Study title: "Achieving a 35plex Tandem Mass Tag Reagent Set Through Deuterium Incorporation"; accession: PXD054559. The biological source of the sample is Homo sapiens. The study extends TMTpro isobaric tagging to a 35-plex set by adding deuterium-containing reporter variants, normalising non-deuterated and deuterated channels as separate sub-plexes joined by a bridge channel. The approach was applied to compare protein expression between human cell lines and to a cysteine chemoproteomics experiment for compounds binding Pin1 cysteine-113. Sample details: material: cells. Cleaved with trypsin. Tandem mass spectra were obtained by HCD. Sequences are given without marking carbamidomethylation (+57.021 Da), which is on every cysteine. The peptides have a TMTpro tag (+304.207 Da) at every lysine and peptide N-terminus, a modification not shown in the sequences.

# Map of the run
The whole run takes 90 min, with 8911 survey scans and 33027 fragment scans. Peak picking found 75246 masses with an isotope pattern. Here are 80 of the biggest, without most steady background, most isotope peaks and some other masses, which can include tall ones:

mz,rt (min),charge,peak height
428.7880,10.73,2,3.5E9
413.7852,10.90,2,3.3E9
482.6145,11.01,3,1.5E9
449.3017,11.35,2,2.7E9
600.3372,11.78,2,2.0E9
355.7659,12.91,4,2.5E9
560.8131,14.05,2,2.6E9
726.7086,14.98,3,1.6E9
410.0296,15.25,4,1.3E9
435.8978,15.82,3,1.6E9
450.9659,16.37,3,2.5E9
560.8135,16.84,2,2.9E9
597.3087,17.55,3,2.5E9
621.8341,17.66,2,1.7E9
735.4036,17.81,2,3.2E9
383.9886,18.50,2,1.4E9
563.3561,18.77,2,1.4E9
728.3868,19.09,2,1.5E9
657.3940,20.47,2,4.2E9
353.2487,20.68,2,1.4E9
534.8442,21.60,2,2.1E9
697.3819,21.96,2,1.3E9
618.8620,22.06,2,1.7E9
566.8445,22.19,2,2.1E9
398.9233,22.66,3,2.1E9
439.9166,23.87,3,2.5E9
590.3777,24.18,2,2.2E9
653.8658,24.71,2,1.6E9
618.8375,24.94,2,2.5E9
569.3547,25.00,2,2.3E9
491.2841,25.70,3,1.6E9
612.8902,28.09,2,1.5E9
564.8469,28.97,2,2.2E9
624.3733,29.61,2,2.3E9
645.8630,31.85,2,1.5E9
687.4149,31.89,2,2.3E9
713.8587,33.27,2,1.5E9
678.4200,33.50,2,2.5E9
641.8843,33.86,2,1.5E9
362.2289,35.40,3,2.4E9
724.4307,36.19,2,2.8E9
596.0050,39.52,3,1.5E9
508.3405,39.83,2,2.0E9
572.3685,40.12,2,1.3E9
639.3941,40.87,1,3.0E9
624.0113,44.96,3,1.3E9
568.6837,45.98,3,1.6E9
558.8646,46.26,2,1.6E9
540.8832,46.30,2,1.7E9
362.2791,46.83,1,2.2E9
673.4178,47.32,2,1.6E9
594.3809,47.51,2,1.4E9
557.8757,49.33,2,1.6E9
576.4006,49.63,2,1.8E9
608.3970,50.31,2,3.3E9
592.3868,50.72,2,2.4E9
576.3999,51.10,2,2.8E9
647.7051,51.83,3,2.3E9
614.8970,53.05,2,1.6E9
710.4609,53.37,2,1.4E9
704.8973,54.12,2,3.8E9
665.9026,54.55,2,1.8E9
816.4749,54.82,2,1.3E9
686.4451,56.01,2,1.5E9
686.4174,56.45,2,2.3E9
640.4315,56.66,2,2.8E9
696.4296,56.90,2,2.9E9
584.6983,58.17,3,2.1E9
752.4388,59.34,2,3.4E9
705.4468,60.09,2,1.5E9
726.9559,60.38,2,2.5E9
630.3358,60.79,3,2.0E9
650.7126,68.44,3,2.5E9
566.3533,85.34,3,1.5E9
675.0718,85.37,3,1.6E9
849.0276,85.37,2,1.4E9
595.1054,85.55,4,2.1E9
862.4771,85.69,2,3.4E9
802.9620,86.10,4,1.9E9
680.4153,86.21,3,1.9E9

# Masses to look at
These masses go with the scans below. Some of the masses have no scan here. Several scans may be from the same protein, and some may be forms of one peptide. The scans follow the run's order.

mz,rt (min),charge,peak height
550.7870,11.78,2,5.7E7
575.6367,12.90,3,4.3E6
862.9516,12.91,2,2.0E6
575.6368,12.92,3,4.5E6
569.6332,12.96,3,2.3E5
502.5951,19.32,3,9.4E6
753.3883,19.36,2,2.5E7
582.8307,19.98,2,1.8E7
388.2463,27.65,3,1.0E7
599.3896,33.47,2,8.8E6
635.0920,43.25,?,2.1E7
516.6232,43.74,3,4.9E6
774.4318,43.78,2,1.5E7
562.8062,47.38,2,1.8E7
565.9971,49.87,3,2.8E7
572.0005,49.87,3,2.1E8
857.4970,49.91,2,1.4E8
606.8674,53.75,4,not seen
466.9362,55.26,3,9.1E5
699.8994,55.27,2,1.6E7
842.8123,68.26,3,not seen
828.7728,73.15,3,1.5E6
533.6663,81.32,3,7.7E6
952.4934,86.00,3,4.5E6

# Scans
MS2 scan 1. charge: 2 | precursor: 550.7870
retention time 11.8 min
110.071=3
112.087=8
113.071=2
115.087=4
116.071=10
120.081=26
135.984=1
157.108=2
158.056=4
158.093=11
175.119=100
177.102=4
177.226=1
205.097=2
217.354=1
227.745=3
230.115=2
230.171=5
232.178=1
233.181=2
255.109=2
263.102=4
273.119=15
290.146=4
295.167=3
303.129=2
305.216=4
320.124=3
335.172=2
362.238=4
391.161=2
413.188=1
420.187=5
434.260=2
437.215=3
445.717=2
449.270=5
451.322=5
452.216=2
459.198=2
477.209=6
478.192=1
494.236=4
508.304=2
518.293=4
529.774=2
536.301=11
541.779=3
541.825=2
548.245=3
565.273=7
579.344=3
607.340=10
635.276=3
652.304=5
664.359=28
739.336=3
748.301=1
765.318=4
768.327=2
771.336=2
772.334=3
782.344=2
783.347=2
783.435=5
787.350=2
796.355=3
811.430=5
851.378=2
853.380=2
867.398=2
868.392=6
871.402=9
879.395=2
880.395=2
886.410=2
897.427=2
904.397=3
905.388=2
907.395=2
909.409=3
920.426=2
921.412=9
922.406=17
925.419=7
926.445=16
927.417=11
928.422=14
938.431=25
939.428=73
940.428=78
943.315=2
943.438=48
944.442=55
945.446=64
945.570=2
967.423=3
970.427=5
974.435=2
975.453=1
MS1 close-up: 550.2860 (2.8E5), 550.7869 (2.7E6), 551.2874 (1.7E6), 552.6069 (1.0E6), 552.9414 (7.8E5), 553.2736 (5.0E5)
Explained peaks:
y1 175.119
y2 290.146
y3 437.215
y4 494.236
y5 565.273
y6 652.304
y7 739.336
b1 362.238
b2 449.270
b3 536.301
b4 607.340
b5 664.359
b6 811.430
b7 926.445
y1-H2O 157.108
y1-NH3 158.093
y2-NH3 273.119
y3-NH3 420.187
y4-NH3 477.209
y5-NH3 548.245
y6-NH3 635.276
b3-H2O 518.293
a3 508.304
a4 579.344
a6 783.435
prec-H2O²⁺ 541.779
int SSAG 303.129
int GFD 320.124
int AGFD 391.161
immonium R-NH3 112.087
immonium F 120.081
whole tag 305.216
Best match: GSSAGFDR
Confidence: confident, 99%

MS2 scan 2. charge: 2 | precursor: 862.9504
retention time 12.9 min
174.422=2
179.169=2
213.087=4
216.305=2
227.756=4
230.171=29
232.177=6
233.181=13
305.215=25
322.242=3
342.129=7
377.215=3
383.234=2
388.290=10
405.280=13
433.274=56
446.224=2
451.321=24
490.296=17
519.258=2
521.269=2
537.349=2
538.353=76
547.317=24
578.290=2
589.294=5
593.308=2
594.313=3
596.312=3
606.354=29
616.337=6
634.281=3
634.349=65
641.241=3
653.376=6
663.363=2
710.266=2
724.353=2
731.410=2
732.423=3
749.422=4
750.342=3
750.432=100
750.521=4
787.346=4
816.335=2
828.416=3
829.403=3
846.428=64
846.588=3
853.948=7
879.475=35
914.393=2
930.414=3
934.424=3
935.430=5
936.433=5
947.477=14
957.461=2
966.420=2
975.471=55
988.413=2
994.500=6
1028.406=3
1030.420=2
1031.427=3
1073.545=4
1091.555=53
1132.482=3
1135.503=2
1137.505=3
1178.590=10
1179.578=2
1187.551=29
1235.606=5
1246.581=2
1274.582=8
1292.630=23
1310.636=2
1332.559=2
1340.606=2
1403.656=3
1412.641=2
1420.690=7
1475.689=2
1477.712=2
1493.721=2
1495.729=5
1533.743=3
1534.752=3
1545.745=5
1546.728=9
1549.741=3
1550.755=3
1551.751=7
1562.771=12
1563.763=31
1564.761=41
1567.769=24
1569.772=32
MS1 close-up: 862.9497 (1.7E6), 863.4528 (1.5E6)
Explained peaks:
y1 451.321
y2 538.353
y3 653.376
y4 750.432
y5 879.475
y6 994.500
y7 1091.555
y8 1178.590
y9 1235.606
y10 1292.630
b1 433.274
b2 490.296
b3 547.317
b4 634.349
b6 846.428
b7 975.471
b9 1187.551
b10 1274.582
y4-H2O 732.423
y7-H2O 1073.545
b4-H2O 616.337
b6-H2O 828.416
b6-NH3 829.403
b7-H2O 957.461
a1 405.280
a4 606.354
a7 947.477
a10 1246.581
prec-H2O²⁺ 853.948
int PD 213.087
int PDE 342.129
int PDEPDS 641.241
whole tag 305.215
Best match: QGGSPDEPDSK
Confidence: confident, 99%

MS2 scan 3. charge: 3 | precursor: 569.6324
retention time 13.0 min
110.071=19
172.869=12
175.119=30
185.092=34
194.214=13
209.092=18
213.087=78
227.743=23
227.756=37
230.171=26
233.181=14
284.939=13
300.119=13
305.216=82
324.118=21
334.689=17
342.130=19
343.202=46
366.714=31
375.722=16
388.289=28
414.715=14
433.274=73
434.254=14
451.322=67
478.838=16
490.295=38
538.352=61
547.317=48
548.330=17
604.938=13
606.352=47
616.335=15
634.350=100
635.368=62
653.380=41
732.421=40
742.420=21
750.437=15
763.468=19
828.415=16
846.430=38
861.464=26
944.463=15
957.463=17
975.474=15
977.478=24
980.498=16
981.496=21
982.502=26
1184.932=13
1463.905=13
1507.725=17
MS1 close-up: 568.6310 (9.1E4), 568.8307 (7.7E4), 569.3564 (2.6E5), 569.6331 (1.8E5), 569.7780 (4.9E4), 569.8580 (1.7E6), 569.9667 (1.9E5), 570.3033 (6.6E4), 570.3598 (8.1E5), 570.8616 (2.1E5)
Explained peaks: none
Best match: no reliable match

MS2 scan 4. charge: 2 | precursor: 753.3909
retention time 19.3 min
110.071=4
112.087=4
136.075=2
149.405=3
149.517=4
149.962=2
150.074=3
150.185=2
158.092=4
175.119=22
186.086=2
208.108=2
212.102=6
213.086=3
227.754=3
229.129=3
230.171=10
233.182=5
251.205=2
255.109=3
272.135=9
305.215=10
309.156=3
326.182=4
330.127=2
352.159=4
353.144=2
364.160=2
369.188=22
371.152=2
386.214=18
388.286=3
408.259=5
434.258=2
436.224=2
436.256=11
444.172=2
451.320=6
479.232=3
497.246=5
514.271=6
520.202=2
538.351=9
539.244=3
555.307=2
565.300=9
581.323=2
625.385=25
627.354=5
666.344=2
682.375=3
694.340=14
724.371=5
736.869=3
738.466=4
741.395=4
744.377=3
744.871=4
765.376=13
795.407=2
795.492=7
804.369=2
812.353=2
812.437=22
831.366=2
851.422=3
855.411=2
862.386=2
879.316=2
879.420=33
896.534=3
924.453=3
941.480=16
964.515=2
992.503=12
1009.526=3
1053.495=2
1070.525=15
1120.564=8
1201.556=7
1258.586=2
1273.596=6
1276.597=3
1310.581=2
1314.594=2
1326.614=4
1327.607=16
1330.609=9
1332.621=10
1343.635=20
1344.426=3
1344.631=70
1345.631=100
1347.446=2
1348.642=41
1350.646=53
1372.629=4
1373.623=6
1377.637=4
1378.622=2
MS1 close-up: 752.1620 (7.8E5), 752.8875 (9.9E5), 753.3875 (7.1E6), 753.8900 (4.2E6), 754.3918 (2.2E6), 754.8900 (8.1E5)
Explained peaks:
y1 175.119
y3 386.214
y4 514.271
y5 627.354
y6 741.395
y7 812.437
y8 941.480
y9 1070.525
b1 436.256
b2 565.300
b3 694.340
b4 765.376
b5 879.420
b6 992.503
b7 1120.564
y1-NH3 158.092
y2-NH3 272.135
y3-NH3 369.188
y4-NH3 497.246
y6-NH3 724.371
y7-NH3 795.407
y8-NH3 924.453
y9-NH3 1053.495
b5-NH3 862.386
a1 408.259
a3 666.344
a5 851.422
a6 964.515
prec-H2O²⁺ 744.377
prec-NH3²⁺ 744.871
int EEA 330.127
int EEAN 444.172
immonium R-NH3 112.087
whole tag 305.215
Best match: MEEANIQPNR
Confidence: confident, 99%

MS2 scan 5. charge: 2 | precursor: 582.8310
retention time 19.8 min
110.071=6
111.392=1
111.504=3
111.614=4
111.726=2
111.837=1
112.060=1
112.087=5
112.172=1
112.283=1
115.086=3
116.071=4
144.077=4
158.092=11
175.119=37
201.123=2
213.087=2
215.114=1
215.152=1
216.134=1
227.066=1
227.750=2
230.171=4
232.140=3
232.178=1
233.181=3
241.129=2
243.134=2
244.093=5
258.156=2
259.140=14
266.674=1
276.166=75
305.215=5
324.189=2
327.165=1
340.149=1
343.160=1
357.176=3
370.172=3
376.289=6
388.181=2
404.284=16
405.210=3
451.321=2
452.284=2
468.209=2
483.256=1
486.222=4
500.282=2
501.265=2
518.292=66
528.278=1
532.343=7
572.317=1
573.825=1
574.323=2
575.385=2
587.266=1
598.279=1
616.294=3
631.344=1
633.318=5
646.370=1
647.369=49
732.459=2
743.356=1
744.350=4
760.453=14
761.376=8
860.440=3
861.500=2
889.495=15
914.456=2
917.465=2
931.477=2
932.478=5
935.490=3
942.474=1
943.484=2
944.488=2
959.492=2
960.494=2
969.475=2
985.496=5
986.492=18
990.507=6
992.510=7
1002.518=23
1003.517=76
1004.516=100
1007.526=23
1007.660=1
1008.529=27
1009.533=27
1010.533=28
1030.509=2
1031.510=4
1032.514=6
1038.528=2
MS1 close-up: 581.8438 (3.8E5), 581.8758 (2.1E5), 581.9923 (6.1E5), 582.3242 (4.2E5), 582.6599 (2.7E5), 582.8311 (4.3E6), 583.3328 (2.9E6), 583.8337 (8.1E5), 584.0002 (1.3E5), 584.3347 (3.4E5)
Explained peaks:
y1 175.119
y2 276.166
y3 405.210
y4 518.292
y5 633.318
y6 761.376
b1 404.284
b2 532.343
b3 647.369
b4 760.453
b5 889.495
y1-NH3 158.092
y2-H2O 258.156
y2-NH3 259.140
y3-NH3 388.181
y4-H2O 500.282
y4-NH3 501.265
y5-NH3 616.294
y6-NH3 744.350
a1 376.289
a4 732.459
a5 861.500
prec-H2O²⁺ 573.825
prec-NH3²⁺ 574.323
int LE 243.134
int QD 244.093
int QDL 357.176
int QDLE 486.222
immonium R-NH3 112.087
whole tag 305.215
Best match: VQDLETR
Confidence: confident, 99%

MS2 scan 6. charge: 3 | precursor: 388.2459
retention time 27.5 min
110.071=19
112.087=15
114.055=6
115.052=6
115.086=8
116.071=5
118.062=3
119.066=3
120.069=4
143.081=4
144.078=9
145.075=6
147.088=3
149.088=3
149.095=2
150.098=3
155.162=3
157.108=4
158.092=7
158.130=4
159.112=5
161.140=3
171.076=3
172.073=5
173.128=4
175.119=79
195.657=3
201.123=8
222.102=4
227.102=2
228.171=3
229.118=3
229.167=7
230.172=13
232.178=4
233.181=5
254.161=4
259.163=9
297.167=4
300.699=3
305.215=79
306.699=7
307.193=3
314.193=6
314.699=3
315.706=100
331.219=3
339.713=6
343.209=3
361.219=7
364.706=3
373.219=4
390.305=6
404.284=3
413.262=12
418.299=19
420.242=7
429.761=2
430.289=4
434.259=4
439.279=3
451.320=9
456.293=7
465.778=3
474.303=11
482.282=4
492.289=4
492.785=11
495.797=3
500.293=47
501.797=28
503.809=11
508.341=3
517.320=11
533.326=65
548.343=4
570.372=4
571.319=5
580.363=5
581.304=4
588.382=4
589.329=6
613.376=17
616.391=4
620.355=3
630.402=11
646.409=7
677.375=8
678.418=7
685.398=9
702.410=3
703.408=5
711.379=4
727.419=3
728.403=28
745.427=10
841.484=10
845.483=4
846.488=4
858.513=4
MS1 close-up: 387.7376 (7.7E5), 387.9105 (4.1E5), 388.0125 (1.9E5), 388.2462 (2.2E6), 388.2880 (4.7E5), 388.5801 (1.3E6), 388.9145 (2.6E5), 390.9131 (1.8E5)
Explained peaks:
y1 175.119
y2 331.219
y3 430.289
y4 517.320
y4²⁺ 259.163
y5 630.402
y5²⁺ 315.706
y6 745.427
y6²⁺ 373.219
b1 418.299
b2 533.326
b3 646.409
y1-H2O 157.108
y1-NH3 158.092
y2-NH3 314.193
y3-NH3 413.262
y4-NH3 500.293
y5-NH3 613.376
y5-H2O²⁺ 306.699
y5-NH3²⁺ 307.193
y6-H2O 727.419
y6-NH3 728.403
y6-NH3²⁺ 364.706
a1 390.305
int LS-CO 173.128
int LS 201.123
int DL 229.118
int SVR 343.209
int LSVR 456.293
immonium R-NH3 112.087
whole tag 305.215
Best match: LDLSVRR
Confidence: fairly confident, 95%

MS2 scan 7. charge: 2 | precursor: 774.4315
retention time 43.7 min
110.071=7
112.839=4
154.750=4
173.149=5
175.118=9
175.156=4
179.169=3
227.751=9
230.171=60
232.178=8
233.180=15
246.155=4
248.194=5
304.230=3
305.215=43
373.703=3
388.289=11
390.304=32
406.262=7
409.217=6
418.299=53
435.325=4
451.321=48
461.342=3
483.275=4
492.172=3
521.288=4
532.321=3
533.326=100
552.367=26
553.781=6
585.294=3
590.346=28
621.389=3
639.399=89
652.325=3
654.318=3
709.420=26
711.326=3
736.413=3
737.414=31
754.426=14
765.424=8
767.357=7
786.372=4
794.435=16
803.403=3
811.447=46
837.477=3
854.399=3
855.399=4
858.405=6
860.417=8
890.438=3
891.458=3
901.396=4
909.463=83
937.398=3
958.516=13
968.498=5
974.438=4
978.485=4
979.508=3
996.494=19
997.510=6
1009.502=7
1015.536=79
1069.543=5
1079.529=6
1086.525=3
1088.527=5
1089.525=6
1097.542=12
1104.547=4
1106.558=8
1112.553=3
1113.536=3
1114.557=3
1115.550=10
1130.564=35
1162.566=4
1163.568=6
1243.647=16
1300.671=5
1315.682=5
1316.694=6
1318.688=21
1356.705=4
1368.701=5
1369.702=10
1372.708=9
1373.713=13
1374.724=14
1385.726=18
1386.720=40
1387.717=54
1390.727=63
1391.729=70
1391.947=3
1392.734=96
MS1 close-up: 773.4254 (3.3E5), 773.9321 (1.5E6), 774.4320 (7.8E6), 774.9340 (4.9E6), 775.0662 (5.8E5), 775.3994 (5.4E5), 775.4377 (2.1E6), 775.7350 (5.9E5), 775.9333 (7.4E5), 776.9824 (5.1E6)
Explained peaks:
y1 451.321
y2 552.367
y3 639.399
y4 754.426
y5 811.447
y6 958.516
y7 1015.536
y8 1130.564
b1 418.299
b2 533.326
b3 590.346
b4 737.414
b5 794.435
b6 909.463
b7 996.494
b8 1097.542
y3-H2O 621.389
y4-H2O 736.413
y8-H2O 1112.553
y8-NH3 1113.536
b6-H2O 891.458
b7-H2O 978.485
b8-H2O 1079.529
a1 390.304
a4 709.420
a7 968.498
a8 1069.543
prec-H2O²⁺ 765.424
whole tag 305.215
Best match: LDGFGDSTK
Confidence: confident, 99%

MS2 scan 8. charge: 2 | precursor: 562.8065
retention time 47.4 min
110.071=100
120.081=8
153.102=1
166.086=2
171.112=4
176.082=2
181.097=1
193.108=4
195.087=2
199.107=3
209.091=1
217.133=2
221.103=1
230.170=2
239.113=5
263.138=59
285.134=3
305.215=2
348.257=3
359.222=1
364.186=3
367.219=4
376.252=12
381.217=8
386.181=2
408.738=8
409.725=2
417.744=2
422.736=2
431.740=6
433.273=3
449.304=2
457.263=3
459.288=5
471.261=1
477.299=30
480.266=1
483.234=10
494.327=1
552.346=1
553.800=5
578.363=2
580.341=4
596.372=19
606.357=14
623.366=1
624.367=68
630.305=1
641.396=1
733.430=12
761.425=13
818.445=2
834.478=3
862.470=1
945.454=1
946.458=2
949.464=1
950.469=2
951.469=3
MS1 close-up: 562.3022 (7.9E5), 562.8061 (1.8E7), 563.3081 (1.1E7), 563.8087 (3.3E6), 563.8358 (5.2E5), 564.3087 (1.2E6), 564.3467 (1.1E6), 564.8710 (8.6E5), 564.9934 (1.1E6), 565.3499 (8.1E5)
Explained peaks:
y1 166.086
y2 263.138
y3 364.186
b1 376.252
b2 477.299
b3 624.367
b4 761.425
b4²⁺ 381.217
b5 862.470
b5²⁺ 431.740
b6²⁺ 480.266
y4-H2O 483.234
y5-H2O 630.305
b2-H2O 459.288
b3-H2O 606.357
b5-H2O²⁺ 422.736
b6-H2O²⁺ 471.261
a1 348.257
a2 449.304
a3 596.372
a4 733.430
a5 834.478
prec-H2O²⁺ 553.800
int TP-CO 171.112
int TP-H2O 181.097
int TP 199.107
int HT-H2O 221.103
int HT 239.113
int FH 285.134
int TFH 386.181
immonium H 110.071
immonium F 120.081
whole tag 305.215
Best match: ATFHTPF
Confidence: fairly confident, 95%

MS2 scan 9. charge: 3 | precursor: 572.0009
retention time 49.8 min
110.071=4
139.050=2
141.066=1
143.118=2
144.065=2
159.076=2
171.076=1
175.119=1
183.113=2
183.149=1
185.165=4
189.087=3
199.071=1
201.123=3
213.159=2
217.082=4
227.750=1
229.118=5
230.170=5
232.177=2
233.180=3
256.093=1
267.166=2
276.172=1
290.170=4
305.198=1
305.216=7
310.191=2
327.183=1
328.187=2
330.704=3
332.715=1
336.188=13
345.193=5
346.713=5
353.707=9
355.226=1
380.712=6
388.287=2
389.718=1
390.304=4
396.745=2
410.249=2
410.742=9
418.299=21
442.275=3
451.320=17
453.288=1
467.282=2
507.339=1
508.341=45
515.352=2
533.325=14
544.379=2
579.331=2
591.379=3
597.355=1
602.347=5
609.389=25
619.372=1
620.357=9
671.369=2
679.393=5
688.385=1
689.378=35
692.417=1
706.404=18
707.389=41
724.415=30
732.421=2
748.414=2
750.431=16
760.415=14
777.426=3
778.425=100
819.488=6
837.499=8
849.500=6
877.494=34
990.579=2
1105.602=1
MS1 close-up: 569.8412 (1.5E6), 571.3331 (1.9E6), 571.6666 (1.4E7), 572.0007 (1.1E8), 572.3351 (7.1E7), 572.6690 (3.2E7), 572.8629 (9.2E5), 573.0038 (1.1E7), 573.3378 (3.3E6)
Explained peaks:
y1 451.320
y2 508.341
y3 609.389
y3²⁺ 305.198
y4 724.415
y5 837.499
b1 418.299
b2 533.325
b3 620.357
b4 707.389
b5 778.425
b6 877.494
b7 990.579
b8 1105.602
y3-H2O 591.379
y4-H2O 706.404
y4-H2O²⁺ 353.707
y5-H2O 819.488
y5-H2O²⁺ 410.249
y5-NH3²⁺ 410.742
b3-H2O 602.347
b4-H2O 689.378
b5-H2O 760.415
a1 390.304
a4 679.393
a5 750.431
a6 849.500
int SA-H2O 141.066
int SA 159.076
int VL-CO 185.165
int DT-CO 189.087
int DT-H2O 199.071
int LD-CO 201.123
int VL 213.159
int DT 217.082
int LD 229.118
int VLD 328.187
whole tag 305.216
Best match: LDSSAVLDTGK
Confidence: confident, 99%

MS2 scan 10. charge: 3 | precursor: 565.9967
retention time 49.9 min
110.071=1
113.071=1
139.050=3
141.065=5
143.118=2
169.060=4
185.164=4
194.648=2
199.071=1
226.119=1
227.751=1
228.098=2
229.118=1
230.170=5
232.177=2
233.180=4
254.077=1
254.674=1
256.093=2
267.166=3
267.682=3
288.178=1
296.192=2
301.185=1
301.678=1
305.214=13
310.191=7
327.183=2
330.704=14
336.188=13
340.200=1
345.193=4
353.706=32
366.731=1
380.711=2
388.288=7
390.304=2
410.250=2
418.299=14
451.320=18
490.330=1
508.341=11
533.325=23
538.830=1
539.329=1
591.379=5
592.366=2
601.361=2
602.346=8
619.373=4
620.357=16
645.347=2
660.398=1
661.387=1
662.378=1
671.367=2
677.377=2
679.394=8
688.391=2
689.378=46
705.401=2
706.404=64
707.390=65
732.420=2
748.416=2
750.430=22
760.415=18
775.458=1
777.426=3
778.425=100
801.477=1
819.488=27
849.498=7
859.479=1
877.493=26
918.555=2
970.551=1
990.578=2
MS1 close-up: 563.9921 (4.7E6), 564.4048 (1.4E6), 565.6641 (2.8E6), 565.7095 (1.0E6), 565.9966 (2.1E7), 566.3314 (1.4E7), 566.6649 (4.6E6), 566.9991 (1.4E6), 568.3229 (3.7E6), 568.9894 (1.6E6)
Against scan 9, the neutral mass is about 18.01 Da lighter. The peaks in common include scan 9's b2, b3, b4, b5, b6, b7, y1 and y2. Shifted by that mass, divided by the ion's charge: that scan's y3 to 591.379, y3²⁺ to 296.192, y4 to 706.404, y5 to 819.488.
Explained peaks:
y1 451.320
y2 508.341
y2²⁺ 254.674
y3 591.379
y3²⁺ 296.192
y4 706.404
y4²⁺ 353.706
y5 819.488
y5²⁺ 410.250
y6 918.555
b1 418.299
b2 533.325
b3 620.357
b4 707.390
b5 778.425
b6 877.493
b7 990.578
y2-H2O 490.330
y4-H2O 688.391
y4-NH3²⁺ 345.193
y5-H2O 801.477
b3-H2O 602.346
b4-H2O 689.378
b5-H2O 760.415
b6-H2O 859.479
a1 390.304
a3 592.366
a4 679.394
a5 750.430
a6 849.498
int T(-18.01)G-CO 113.071
int T(-18.01)G 141.065
int DT(-18.01) 199.071
int LD 229.118
int DT(-18.01)G 256.093
whole tag 305.214
Best match: LDSSAVLDT(-18.01)GK
Confidence: fairly confident, 85%
Other candidates: LDSSAVLD(-18.01)TGK (doubtful, 5%)

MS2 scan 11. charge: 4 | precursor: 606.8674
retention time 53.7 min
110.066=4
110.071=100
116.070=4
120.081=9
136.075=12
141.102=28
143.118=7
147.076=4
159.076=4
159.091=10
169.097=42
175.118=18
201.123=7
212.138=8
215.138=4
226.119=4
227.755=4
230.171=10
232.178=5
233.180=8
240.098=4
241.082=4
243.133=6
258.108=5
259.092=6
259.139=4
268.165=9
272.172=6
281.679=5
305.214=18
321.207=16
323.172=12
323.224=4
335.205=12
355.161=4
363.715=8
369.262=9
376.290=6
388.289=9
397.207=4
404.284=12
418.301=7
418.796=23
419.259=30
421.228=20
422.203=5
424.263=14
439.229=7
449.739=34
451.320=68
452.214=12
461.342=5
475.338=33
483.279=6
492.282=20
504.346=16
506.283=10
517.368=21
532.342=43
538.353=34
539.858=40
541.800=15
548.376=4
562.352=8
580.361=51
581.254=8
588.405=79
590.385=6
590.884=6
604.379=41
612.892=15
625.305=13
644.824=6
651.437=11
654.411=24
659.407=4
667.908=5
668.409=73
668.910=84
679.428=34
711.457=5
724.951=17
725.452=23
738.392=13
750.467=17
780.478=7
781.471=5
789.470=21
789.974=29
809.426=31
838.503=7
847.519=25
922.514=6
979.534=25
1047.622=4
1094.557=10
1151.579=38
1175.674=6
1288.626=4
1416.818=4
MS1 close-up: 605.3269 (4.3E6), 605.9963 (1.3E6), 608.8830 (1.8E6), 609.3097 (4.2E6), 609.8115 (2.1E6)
Explained peaks:
y1 451.320
y2 580.361
y3 679.428
y4 750.467
y5 847.519
y5²⁺ 424.263
y10²⁺ 738.392
b1²⁺ 369.262
b2²⁺ 418.796
b3²⁺ 475.338
b4²⁺ 539.858
b5²⁺ 604.379
b6²⁺ 668.409
b7²⁺ 724.951
b8²⁺ 789.470
y2-H2O 562.352
y2-H2O²⁺ 281.679
b6-H2O²⁺ 659.407
int PAV 268.165
int EPAV 397.207
whole tag 305.214
b6²⁺+i 668.910
b7²⁺+i 725.452
b8²⁺+i 789.974
Best match: KVIEEQLEPAVEK
Confidence: confident, 99%

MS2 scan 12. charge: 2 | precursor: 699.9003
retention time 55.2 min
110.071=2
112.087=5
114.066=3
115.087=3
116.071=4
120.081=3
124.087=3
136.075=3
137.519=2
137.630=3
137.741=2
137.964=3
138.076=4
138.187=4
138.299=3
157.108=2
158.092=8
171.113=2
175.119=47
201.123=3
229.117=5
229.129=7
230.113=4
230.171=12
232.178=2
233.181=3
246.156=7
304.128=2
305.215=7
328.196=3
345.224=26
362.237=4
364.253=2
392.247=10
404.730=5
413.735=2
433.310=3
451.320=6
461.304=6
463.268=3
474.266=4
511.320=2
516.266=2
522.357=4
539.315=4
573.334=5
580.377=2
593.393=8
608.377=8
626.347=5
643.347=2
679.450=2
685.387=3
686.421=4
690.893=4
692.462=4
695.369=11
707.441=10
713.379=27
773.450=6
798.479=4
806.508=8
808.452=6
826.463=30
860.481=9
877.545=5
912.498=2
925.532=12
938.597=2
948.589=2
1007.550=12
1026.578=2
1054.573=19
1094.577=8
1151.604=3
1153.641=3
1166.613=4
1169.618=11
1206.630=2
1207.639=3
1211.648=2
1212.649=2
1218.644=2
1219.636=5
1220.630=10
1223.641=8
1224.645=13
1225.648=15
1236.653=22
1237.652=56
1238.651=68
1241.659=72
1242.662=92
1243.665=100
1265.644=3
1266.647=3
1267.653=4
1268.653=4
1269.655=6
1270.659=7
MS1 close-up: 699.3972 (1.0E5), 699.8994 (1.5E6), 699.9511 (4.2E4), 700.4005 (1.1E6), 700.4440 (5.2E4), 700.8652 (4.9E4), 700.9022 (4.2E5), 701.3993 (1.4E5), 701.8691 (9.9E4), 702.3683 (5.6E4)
Explained peaks:
y1 175.119
y2 246.156
y3 345.224
y4 474.266
y5 573.334
y6 686.421
y7 773.450
y8 860.481
y9 1007.550
b1 392.247
b2 539.315
b3 626.347
b4 713.379
b5 826.463
b6 925.532
b7 1054.573
b8 1153.641
y1-H2O 157.108
y1-NH3 158.092
y2-NH3 229.129
y3-NH3 328.196
b4-H2O 695.369
b5-H2O 808.452
a1 364.253
a2 511.320
a4 685.387
a7 1026.578
prec-H2O²⁺ 690.893
immonium R-NH3 112.087
immonium F 120.081
whole tag 305.215
Best match: SFSSIVEVAR
Confidence: confident, 99%
Further peaks fit a co-eluting peptide: GVFVVAAK, 2+, precursor 699.95. Ions: y1 451.320, b2 461.304, y2 522.357, y3 593.393, y4 692.462, b4 707.441, b5 806.508, b6 877.545, y6 938.597, b7 948.589

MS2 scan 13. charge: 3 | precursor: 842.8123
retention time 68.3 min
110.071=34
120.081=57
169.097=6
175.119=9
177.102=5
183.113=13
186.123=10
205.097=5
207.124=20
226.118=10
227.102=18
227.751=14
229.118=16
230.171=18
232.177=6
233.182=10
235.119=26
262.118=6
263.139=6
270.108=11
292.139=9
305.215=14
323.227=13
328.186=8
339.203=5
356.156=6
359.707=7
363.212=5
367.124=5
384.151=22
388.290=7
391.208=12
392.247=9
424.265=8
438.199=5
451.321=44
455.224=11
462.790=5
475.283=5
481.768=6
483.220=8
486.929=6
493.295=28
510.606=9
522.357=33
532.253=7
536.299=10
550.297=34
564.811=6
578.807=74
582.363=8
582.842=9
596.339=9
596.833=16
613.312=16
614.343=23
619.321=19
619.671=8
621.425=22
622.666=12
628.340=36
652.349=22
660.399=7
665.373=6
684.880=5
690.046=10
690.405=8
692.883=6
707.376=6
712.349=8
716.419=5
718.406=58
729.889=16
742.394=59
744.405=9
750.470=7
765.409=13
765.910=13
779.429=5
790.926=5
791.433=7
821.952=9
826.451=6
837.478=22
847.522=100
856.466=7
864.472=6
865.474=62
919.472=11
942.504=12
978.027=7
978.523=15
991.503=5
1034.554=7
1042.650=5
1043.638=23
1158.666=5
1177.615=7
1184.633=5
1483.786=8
Explained peaks:
y1 451.321
y2 522.357
y3 621.425
y4 750.470
y5 847.522
y5²⁺ 424.265
y7 1043.638
y8 1158.666
b1 392.247
b2 493.295
b4 718.406
b5 865.474
b7²⁺ 550.297
b8²⁺ 578.807
b9²⁺ 628.340
b10²⁺ 684.880
b11 1483.786
b11²⁺ 742.394
b12²⁺ 790.926
b2-H2O 475.283
a5 837.478
int PH-CO 207.124
int PQ 226.118
int PE 227.102
int ID 229.118
int PH 235.119
int PHG 292.139
int VID 328.186
int PHGV 391.208
int PHGVID 619.321
immonium H 110.071
immonium F 120.081
whole tag 305.215
b12²⁺+i 791.433
Best match: STPQFPHGVIDPVPEVAK
Confidence: confident, 99%

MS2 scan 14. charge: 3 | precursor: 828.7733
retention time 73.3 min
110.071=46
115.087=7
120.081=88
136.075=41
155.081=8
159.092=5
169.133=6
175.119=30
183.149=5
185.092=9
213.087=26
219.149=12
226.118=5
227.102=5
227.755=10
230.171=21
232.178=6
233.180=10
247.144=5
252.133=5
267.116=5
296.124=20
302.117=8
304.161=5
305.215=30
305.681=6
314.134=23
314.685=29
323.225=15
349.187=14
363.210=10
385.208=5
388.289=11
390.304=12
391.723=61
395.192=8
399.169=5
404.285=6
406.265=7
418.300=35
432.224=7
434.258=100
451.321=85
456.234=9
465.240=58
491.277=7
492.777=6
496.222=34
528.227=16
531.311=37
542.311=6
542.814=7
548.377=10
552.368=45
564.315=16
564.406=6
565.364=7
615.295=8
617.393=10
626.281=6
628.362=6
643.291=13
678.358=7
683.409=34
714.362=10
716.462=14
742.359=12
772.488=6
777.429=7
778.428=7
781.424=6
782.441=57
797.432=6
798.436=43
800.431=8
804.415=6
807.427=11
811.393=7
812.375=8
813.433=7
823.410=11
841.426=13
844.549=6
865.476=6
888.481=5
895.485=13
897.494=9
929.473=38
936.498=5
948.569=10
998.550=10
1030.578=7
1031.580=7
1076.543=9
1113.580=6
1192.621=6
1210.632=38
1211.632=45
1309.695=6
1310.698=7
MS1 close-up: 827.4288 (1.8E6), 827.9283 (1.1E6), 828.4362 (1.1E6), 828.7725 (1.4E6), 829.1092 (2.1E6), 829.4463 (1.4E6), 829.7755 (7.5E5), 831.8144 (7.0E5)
Explained peaks:
y1 451.321
y2 552.368
y3 683.409
y4 798.436
y6 998.550
y7 1113.580
y8 1210.632
y9 1309.695
y11²⁺ 778.428
b1 434.258
b2 531.311
b3 628.362
b5 782.441
b6 929.473
b7 1076.543
y8-H2O 1192.621
b6-CH4SO 865.476
a1 406.265
int PPG 252.133
int PDT-H2O 296.124
int PGM(+15.99) 302.117
int PDT 314.134
int PPPG 349.187
int PPGM(+15.99) 399.169
int PPPGM(+15.99) 496.222
int PDTVD 528.227
int PPPGM(+15.99)F 643.291
immonium F 120.081
whole tag 305.215
y8+i 1211.632
y9+i 1310.698
Best match: EPPPGM(+15.99)FVVPDTVDMTK
Confidence: confident, 99%

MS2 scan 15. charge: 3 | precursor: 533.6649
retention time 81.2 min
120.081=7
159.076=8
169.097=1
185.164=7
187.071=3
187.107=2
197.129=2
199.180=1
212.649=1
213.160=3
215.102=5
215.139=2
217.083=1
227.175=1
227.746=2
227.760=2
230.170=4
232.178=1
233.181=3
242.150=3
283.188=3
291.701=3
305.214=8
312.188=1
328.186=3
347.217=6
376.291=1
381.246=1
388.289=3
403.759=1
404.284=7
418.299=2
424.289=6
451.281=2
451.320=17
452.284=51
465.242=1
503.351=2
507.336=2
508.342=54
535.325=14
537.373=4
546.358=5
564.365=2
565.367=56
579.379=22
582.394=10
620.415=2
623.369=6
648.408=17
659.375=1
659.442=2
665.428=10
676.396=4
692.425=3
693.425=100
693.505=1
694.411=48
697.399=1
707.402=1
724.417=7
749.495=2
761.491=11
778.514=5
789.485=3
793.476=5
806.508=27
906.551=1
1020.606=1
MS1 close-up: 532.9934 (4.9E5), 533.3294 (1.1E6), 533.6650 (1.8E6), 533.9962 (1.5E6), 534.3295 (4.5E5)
Explained peaks:
y1 451.320
y2 508.342
y3 579.379
y4 694.411
y5 793.476
y6 906.551
b1 452.284
b2 565.367
b3 693.425
b4 806.508
b6 1020.606
b3-NH3 676.396
b4-NH3 789.485
a1 424.289
a2 537.373
a3 665.428
a4 778.514
int DA-CO 159.076
int LV-CO 185.164
int DA 187.071
int VD-CO 187.107
int LV 213.160
int VD 215.102
int LQ 242.150
int LVD 328.186
immonium F 120.081
whole tag 305.214
Best match: FLQLVDAGK
Confidence: confident, 99%

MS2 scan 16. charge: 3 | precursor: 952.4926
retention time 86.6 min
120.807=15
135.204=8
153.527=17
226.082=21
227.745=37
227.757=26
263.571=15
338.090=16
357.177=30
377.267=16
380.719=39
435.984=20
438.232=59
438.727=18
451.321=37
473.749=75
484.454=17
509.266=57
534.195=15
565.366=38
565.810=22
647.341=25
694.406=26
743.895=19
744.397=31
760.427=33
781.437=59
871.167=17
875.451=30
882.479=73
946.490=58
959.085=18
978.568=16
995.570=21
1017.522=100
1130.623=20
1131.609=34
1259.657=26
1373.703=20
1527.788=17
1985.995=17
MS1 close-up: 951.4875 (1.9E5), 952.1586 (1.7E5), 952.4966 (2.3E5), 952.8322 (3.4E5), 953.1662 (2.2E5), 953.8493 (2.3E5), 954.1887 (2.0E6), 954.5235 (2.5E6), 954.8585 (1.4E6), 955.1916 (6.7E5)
Explained peaks:
y1 451.321
y2 565.366
y3 694.406
y4 781.437
y5 882.479
y6 995.570
b3 647.341
b4 760.427
b5 875.451
b6 946.490
b7 1017.522
b8 1130.623
b9 1259.657
b10 1373.703
int IEN 357.177
Best match: NNNIDAAIENIENMLTSENK
Confidence: confident, 99%

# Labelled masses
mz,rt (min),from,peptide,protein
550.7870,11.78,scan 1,GSSAGFDR,PSMA6
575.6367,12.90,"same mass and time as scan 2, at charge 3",QGGSPDEPDSK,AKAP8L
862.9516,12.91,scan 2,QGGSPDEPDSK,AKAP8L
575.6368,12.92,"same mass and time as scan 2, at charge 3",QGGSPDEPDSK,AKAP8L
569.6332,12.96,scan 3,unknown,-
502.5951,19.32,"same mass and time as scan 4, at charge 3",MEEANIQPNR,LRPPRC
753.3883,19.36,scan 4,MEEANIQPNR,LRPPRC
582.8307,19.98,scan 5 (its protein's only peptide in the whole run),VQDLETR,HOMER3 (rests on one peptide)
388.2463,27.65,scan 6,LDLSVRR,LRPPRC (or a close relative)
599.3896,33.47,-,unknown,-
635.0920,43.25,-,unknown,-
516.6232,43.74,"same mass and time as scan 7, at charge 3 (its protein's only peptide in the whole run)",LDGFGDSTK,ZWILCH (rests on one peptide)
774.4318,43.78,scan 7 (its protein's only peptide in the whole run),LDGFGDSTK,ZWILCH (rests on one peptide)
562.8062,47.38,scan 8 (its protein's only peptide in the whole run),ATFHTPF,ECI2 (rests on one peptide)
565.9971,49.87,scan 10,LDSSAVLDT(-18.01)GK (site uncertain),LRPPRC
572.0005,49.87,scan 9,LDSSAVLDTGK,LRPPRC
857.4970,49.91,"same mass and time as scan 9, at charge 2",LDSSAVLDTGK,LRPPRC
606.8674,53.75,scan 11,KVIEEQLEPAVEK,LRPPRC
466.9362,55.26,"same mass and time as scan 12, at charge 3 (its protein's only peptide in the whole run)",SFSSIVEVAR,RFX5 (rests on one peptide)
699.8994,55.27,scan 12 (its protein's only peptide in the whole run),SFSSIVEVAR,RFX5 (rests on one peptide)
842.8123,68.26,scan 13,STPQFPHGVIDPVPEVAK,SGPL1
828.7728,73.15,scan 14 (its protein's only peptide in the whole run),EPPPGM(+15.99)FVVPDTVDMTK,UBE2Z (rests on one peptide)
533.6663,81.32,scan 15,FLQLVDAGK,LRPPRC
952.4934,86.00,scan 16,NNNIDAAIENIENMLTSENK,LRPPRC

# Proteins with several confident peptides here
- Scans 4, 6, 9, 10, 11, 15 and 16: 6 peptides of Leucine-rich PPR motif-containing protein, mitochondrial (LRPPRC, P42704). These scans cover residues 90-96, 188-197, 740-750, 1190-1209, 1224-1236 and 1258-1266 of its 1394 residues. 1 of the peptides could also come from a close relative.